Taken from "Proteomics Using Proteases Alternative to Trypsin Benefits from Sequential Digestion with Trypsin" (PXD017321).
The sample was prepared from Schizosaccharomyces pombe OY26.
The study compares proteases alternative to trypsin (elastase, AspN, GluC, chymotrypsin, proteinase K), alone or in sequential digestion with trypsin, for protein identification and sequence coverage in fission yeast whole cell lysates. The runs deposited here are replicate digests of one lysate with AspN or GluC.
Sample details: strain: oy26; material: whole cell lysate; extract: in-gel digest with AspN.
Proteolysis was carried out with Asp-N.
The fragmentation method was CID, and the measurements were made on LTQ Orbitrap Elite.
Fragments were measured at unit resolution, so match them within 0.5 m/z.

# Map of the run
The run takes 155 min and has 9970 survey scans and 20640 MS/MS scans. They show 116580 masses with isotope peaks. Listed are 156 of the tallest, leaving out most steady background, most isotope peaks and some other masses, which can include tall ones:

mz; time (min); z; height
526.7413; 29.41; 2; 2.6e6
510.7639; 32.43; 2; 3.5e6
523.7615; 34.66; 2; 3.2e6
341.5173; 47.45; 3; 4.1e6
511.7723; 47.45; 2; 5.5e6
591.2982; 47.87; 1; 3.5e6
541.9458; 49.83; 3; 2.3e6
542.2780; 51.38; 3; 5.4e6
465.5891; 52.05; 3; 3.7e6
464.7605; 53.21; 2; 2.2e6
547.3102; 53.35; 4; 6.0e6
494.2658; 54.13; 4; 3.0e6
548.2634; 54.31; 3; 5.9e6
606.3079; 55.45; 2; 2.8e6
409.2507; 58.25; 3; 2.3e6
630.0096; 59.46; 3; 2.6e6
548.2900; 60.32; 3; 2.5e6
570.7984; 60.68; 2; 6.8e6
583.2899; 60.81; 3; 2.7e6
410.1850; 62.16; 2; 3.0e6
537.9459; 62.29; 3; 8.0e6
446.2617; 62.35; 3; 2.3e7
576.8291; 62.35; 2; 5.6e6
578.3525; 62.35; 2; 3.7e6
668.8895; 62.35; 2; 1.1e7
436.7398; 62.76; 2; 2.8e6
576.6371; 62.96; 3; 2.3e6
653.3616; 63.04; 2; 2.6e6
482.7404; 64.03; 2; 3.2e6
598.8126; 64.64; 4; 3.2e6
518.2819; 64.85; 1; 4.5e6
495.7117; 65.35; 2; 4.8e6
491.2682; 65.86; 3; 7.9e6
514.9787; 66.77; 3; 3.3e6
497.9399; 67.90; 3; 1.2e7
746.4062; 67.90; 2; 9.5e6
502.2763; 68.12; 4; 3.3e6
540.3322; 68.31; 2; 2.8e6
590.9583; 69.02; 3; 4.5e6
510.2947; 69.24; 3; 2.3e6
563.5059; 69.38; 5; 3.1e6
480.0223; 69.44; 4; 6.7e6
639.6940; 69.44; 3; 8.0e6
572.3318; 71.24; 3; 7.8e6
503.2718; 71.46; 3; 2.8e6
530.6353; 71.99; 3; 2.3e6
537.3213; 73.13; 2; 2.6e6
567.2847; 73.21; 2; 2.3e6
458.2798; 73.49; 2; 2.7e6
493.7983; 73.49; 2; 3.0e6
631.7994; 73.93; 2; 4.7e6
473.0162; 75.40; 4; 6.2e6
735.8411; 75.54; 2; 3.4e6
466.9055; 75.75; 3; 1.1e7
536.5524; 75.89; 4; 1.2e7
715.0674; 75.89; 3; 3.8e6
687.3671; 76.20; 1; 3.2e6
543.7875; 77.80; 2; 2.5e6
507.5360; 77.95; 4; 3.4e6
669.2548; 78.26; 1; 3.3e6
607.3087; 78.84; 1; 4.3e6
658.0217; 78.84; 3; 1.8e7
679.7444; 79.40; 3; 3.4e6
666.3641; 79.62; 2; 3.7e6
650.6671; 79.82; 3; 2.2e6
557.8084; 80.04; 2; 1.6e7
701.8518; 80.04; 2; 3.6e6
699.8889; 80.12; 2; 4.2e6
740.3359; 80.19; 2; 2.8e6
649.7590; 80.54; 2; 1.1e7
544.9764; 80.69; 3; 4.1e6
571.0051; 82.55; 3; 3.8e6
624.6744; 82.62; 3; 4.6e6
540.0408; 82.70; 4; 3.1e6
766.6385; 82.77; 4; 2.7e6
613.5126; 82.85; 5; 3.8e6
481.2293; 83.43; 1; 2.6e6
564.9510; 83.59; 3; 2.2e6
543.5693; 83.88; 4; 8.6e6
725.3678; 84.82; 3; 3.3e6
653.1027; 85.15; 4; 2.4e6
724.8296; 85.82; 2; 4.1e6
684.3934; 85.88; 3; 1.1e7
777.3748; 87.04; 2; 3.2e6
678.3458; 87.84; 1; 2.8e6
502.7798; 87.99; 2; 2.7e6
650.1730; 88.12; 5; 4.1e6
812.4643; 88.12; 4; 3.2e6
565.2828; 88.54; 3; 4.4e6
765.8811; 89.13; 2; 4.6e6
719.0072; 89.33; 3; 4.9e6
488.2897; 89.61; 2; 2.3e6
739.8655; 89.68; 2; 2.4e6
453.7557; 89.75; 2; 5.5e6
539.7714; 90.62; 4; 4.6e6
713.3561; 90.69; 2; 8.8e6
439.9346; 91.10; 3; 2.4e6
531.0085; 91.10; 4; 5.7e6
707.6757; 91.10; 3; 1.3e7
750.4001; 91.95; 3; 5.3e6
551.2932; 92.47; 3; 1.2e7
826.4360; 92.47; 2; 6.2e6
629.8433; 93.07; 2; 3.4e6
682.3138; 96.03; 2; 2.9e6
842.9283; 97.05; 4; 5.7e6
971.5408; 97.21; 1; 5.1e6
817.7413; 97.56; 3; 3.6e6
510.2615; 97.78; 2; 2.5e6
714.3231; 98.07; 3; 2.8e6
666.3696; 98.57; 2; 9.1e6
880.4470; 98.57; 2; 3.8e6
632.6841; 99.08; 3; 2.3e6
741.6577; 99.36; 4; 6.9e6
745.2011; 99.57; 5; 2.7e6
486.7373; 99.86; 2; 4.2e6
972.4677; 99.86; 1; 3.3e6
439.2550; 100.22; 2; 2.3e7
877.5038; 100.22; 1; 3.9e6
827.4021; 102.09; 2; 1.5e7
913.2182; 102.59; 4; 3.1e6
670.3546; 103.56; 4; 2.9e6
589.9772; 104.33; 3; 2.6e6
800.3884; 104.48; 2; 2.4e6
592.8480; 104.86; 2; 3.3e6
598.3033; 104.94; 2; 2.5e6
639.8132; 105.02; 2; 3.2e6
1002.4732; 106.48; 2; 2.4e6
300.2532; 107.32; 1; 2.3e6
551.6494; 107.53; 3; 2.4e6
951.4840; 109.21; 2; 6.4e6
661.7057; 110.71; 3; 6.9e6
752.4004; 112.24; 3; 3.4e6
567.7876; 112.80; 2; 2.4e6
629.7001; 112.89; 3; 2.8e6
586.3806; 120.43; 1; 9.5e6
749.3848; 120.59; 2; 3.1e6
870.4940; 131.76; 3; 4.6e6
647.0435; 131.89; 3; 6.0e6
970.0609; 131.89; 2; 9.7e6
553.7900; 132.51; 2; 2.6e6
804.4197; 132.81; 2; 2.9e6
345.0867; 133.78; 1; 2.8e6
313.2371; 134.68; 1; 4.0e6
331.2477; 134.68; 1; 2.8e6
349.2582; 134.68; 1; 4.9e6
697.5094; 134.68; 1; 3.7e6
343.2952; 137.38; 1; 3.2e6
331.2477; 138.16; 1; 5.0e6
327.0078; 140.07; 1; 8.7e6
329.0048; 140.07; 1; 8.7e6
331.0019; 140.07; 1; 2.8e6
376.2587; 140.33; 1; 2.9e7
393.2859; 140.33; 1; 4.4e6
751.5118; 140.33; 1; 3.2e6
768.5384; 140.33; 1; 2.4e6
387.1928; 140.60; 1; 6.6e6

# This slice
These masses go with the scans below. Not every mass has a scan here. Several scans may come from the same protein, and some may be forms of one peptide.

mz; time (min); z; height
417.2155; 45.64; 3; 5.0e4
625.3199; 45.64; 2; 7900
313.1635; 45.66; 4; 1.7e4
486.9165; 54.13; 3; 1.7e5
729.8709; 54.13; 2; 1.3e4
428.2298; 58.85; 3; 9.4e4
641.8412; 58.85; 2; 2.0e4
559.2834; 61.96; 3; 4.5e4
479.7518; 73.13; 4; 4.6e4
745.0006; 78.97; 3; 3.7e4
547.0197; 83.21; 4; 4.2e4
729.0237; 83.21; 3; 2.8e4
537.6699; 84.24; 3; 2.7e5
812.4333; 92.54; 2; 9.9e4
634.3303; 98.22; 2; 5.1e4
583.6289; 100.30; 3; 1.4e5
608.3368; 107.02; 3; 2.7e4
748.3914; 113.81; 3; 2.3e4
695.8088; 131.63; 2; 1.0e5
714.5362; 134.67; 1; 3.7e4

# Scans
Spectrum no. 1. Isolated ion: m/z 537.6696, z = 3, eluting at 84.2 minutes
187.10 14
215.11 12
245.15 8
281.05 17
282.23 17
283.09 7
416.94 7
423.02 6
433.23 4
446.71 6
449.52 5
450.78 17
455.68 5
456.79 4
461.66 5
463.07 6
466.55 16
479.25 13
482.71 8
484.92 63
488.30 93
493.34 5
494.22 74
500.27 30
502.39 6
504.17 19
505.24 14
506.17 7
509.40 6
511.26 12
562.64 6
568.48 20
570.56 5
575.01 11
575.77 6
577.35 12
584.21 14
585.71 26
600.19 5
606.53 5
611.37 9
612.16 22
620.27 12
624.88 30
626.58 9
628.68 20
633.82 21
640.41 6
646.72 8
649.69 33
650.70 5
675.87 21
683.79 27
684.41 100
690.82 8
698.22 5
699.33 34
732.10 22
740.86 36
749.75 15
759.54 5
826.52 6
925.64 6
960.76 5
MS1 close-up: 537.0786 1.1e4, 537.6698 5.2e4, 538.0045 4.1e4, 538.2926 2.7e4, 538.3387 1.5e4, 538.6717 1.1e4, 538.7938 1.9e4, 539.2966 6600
Assignments:
* 245.15 = y2
* 585.71 = y10++
* 649.69 = y11++
* 699.33 = y12++
* 466.55 = y12+++
* 215.11 = b2
* 640.41 = b6
* 449.52 = b8++
* 620.27 = b11++
* 684.41 = b12++
* 740.86 = b13++
* 494.22 = b13+++
* 187.10 = a2 or y3++
ID: DVVKVVTRNLNKII (99%)

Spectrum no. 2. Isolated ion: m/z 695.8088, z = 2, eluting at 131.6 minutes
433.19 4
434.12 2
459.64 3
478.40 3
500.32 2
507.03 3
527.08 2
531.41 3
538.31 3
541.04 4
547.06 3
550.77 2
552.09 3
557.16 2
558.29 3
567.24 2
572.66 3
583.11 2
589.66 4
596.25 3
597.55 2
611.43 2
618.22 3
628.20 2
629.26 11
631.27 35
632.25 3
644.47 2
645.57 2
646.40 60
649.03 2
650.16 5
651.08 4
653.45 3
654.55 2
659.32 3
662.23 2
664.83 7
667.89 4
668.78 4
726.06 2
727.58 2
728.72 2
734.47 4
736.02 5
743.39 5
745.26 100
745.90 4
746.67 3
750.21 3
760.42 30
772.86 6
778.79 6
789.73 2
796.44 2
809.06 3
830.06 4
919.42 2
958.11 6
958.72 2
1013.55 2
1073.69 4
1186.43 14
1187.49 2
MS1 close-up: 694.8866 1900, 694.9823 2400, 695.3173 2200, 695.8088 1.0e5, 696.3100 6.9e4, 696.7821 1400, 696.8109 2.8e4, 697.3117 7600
Assignments:
* 631.27 = y5
* 745.26 = y6
* 547.06 = b4
* 646.40 = b5
* 760.42 = b6
* 1186.43 = b10
* 628.20 = b5-H2O
* 629.26 = b5-NH3
* 632.25 = y5 M+1
* 1187.49 = b10 M+1
ID: DMWNVNPTDLW (99%)

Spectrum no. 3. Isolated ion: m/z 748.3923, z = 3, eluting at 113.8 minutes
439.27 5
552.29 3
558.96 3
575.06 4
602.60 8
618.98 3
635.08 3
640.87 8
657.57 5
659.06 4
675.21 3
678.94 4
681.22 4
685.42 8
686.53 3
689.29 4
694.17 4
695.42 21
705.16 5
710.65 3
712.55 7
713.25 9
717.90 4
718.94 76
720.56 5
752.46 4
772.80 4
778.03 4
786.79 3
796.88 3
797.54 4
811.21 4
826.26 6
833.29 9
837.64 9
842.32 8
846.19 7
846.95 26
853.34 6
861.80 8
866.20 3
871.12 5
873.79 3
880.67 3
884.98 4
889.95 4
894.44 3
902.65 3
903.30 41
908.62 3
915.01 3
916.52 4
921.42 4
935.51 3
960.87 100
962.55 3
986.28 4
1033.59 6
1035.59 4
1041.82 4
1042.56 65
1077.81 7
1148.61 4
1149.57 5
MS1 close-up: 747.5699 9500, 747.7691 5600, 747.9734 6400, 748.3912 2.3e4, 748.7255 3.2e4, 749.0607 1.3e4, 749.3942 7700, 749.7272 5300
Assignments:
* 439.27 = y4
* 552.29 = y5
* 752.46 = y7
* 1035.59 = b8
* 1148.61 = b9
* 846.95 = b14++
* 903.30 = b15++
* 960.87 = b16++
* 695.42 = b17+++
* 718.94 = b18+++
* 837.64 = b14-H2O++
ID: DLYKTVWEISQKTVIDYAA (99%)

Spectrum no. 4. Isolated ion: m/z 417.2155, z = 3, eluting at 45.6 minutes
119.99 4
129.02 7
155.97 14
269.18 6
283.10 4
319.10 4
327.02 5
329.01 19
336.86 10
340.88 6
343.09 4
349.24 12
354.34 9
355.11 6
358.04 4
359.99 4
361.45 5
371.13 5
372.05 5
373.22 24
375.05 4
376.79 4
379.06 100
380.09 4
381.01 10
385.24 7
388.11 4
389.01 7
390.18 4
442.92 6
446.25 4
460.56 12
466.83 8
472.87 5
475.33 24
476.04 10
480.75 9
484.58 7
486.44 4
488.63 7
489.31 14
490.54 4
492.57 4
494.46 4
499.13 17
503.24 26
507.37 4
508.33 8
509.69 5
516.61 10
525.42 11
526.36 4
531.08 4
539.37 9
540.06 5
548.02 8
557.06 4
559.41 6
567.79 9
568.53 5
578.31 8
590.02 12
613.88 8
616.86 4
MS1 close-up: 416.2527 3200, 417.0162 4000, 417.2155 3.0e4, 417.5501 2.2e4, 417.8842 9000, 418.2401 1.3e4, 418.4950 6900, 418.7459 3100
Assignments:
* 155.97 = y1
* 269.18 = y2
* 525.42 = y4
* 336.86 = y5++
* 475.33 = y7++
* 567.79 = y9++
* 379.06 = y9+++
* 578.31 = b5
* 508.33 = y4-NH3
* 526.36 = y4 M+1
ID: DGKYNFQKLH (99%)

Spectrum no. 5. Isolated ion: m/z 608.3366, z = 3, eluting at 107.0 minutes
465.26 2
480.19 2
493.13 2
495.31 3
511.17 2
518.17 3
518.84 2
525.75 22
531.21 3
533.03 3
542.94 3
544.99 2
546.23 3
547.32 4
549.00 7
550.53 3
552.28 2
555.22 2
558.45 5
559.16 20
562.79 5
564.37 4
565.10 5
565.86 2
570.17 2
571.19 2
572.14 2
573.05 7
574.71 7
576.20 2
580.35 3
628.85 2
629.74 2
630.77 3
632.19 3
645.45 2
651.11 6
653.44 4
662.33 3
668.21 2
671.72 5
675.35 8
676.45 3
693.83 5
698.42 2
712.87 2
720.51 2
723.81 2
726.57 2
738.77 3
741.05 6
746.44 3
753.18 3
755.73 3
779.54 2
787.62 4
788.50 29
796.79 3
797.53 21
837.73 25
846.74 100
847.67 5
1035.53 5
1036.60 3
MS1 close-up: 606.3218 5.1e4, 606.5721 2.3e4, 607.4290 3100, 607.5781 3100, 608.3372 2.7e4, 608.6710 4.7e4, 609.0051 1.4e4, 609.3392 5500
Assignments:
* 675.35 = y6
* 788.50 = y7
* 720.51 = b6
* 1035.53 = b8
* 846.74 = b14++
* 525.75 = b13-H2O+++
* 837.73 = b14-H2O++
* 676.45 = y6 M+1
* 1036.60 = b8 M+1
ID: DLYKTVWEISQKTVI (99%)

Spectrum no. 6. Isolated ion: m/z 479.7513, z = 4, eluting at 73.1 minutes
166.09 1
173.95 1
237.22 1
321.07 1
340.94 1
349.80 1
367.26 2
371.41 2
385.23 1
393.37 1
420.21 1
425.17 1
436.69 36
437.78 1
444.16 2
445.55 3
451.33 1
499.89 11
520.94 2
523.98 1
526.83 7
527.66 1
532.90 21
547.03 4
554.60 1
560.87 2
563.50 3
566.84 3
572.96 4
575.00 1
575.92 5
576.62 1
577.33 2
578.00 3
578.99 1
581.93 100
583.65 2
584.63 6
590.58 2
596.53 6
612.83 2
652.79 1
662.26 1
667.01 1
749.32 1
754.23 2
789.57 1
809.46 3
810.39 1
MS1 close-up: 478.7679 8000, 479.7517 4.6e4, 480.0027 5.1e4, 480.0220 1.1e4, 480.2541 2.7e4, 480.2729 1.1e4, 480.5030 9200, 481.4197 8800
Assignments:
* 445.55 = y11+++
* 499.89 = y12+++
* 532.90 = y13+++
* 581.93 = y14+++
* 560.87 = b13+++
ID: [Acetyl]-MFVYKRDGRQEKVAF (99%)

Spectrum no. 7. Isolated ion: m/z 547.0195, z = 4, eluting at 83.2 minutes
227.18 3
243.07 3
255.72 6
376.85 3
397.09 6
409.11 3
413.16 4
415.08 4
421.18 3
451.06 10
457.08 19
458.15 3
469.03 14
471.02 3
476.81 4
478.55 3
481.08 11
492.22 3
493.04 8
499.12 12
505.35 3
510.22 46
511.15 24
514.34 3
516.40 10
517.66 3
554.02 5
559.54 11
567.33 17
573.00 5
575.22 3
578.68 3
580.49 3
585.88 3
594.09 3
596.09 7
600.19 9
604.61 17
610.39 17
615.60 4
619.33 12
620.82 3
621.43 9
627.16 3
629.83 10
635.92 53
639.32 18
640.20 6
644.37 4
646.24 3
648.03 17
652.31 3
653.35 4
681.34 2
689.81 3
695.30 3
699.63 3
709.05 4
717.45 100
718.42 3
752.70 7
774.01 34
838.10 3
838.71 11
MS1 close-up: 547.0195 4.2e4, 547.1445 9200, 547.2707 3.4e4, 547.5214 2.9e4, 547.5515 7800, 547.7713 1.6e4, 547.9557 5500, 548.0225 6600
Assignments:
* 413.16 = y3
* 510.22 = y4
* 639.32 = y5
* 600.19 = b6
* 635.92 = b13++
* 717.45 = b14++
* 774.01 = b15++
* 516.40 = b15+++
* 838.71 = b16++
* 559.54 = b16+++
* 640.20 = y5 M+1
ID: DQGGNKRPGAFAAYLEPWHA (99%)

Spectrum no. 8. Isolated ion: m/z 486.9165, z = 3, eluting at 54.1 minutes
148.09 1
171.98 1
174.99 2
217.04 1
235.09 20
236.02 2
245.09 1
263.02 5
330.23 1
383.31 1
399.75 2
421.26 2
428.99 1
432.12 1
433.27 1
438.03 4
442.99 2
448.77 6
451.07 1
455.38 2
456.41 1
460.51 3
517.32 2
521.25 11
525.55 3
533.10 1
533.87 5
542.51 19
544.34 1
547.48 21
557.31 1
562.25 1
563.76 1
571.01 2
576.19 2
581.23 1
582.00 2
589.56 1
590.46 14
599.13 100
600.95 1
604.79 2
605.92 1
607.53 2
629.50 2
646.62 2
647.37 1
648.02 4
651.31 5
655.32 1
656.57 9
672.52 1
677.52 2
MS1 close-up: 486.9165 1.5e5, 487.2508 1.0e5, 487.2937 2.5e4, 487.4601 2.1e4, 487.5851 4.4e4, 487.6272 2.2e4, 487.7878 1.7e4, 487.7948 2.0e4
Assignments:
* 542.51 = y9++
* 448.77 = y11+++
* 263.02 = b2
* 571.01 = b9++
* 656.57 = b11++
* 235.09 = a2
* 599.13 = y10++ or b10++
ID: DFLELRKTHGNE (99%)

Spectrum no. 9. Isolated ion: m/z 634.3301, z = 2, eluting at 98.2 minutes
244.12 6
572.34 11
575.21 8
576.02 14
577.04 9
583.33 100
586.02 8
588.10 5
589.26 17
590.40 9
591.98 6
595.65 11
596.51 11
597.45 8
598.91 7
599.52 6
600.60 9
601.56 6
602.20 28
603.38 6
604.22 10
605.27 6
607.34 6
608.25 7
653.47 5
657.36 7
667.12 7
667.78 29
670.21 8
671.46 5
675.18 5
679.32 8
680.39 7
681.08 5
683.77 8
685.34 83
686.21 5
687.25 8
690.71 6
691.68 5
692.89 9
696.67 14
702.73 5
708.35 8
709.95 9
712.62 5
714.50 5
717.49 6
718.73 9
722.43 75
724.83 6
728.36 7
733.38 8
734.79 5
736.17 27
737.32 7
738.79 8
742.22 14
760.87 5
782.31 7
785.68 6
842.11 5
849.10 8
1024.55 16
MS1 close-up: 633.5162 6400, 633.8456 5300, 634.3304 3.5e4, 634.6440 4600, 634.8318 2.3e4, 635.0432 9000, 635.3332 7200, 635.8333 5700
Assignments:
* 244.12 = y2
* 583.33 = y5
* 572.34 = b6
* 685.34 = b7
* 1024.55 = b10
* 679.32 = y6-NH3
* 657.36 = a7
* 686.21 = b7 M+1
ID: DGSIQAIPEIPQ (75%); or something unlisted (25%)

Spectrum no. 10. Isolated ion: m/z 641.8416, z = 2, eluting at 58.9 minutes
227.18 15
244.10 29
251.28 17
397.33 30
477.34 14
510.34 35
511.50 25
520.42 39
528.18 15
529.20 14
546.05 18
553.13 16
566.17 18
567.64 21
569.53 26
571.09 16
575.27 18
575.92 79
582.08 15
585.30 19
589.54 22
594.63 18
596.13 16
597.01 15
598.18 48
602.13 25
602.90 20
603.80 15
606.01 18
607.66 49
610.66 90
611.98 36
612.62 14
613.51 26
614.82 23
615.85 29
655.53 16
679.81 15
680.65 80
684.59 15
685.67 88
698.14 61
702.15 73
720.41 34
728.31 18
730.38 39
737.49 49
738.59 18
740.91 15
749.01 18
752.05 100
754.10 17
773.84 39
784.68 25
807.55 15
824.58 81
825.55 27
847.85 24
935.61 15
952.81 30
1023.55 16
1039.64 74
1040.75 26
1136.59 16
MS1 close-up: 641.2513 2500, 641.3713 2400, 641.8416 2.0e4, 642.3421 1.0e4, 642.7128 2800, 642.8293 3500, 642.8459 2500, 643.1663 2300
Assignments:
* 397.33 = y3
* 510.34 = y4
* 737.49 = y6
* 824.58 = y7
* 1039.64 = y9
* 520.42 = y9++
* 244.10 = b2
* 1023.55 = b9
* 1136.59 = b10
* 807.55 = y7-NH3
* 935.61 = y8-NH3
* 227.18 = b2-NH3
* 528.18 = b5-H2O
* 738.59 = y6 M+1
* 825.55 = y7 M+1
* 1040.75 = y9 M+1
ID: DQSQSLNIHLK (99%)

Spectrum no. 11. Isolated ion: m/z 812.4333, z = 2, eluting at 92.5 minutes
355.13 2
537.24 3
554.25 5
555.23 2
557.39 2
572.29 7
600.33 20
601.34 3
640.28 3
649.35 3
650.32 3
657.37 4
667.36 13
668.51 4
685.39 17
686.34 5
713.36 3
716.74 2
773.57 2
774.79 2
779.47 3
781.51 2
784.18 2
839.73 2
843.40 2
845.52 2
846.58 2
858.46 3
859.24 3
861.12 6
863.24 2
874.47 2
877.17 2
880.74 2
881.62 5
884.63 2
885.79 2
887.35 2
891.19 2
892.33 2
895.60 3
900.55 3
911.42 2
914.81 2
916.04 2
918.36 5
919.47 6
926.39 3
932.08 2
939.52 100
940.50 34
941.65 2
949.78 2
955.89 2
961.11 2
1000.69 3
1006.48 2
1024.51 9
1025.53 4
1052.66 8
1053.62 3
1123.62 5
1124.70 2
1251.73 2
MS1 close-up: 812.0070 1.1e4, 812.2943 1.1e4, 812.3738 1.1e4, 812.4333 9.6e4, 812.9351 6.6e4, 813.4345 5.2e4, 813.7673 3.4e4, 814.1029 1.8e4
Assignments:
* 600.33 = y5
* 713.36 = y6
* 939.52 = y8
* 1052.66 = y9
* 1123.62 = y10
* 572.29 = b6
* 685.39 = b7
* 911.42 = b9
* 1024.51 = b10
* 554.25 = b6-H2O
* 667.36 = b7-H2O
* 1006.48 = b10-H2O
* 657.37 = a7
* 601.34 = y5 M+1
* 668.51 = b7-H2O M+1
* 686.34 = b7 M+1
* 940.50 = y8 M+1
* 1025.53 = b10 M+1
* 1053.62 = y9 M+1
* 1124.70 = y10 M+1
ID: DGSIQAIPEIPQDLK (90%)

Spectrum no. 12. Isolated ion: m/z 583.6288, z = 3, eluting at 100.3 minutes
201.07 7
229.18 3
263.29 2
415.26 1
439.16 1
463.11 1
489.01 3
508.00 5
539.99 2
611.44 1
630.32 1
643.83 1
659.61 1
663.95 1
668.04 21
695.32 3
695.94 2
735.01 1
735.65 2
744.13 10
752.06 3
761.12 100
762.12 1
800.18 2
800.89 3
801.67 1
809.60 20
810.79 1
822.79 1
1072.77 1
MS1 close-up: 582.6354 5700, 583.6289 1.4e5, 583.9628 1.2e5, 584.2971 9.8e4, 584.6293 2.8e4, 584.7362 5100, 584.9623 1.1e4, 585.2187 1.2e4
Assignments:
* 489.01 = y8++
* 668.04 = y11++
* 761.12 = y12++
* 229.18 = b2
* 744.13 = b12++
* 809.60 = b13++
* 752.06 = y12-H2O++
* 201.07 = a2
ID: DLWNEDMKNKLVML (90%)

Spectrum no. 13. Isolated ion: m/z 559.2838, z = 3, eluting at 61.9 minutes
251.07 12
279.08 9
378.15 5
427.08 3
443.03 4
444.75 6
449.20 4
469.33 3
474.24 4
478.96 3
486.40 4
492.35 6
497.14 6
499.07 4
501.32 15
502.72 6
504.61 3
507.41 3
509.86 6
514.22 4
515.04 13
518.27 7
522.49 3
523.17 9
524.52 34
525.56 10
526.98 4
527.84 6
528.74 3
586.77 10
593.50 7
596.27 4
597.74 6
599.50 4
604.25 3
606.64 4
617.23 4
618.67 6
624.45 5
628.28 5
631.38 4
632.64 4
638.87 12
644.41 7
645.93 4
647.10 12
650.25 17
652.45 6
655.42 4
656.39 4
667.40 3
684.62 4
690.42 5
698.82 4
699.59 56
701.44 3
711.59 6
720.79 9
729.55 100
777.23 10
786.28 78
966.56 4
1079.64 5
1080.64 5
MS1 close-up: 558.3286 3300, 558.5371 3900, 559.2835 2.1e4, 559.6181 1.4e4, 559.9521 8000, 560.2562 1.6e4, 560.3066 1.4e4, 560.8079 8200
Assignments:
* 518.27 = y5
* 650.25 = y12++
* 699.59 = y13++
* 279.08 = b2
* 378.15 = b3
* 492.35 = b4
* 729.55 = b13++
* 786.28 = b14++
* 524.52 = b14+++
* 474.24 = b4-H2O
* 251.07 = a2
* 720.79 = b13-H2O++ or b13-NH3++
ID: DYVNPKTDKPAPMIS (90%)

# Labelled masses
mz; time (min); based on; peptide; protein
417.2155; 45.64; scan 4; DGKYNFQKLH; cdc22
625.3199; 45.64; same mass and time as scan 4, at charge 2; DGKYNFQKLH; cdc22
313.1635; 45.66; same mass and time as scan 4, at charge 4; DGKYNFQKLH; cdc22
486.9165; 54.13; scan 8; DFLELRKTHGNE; cdc22
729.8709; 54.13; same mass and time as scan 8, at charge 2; DFLELRKTHGNE; cdc22
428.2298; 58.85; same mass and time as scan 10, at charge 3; DQSQSLNIHLK; cdc22
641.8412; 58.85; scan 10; DQSQSLNIHLK; cdc22
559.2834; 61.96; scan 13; DYVNPKTDKPAPMIS; cdc22
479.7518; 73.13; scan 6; [Acetyl]-MFVYKRDGRQEKVAF; cdc22
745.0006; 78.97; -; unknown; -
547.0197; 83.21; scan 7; DQGGNKRPGAFAAYLEPWHA; cdc22
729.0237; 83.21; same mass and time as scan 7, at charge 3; DQGGNKRPGAFAAYLEPWHA; cdc22
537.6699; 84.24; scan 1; DVVKVVTRNLNKII; cdc22
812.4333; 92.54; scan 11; DGSIQAIPEIPQDLK; cdc22
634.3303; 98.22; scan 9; DGSIQAIPEIPQ (uncertain); cdc22, if the peptide is right
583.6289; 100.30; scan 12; DLWNEDMKNKLVML; cdc22
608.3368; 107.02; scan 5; DLYKTVWEISQKTVI; cdc22
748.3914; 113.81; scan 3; DLYKTVWEISQKTVIDYAA; cdc22
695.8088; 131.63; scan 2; DMWNVNPTDLW; cdc22
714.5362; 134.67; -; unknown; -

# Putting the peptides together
- Scans 1, 2, 3, 4, 5, 6, 7, 8, 10, 11, 12 and 13: 12 peptides of Ribonucleoside-diphosphate reductase large chain (cdc22, P36602). These scans cover residues 1-15, 103-117, 287-306, 310-321, 457-480, 568-578, 648-695 and 702-712 of its 811 residues. Scan 9 may belong here too.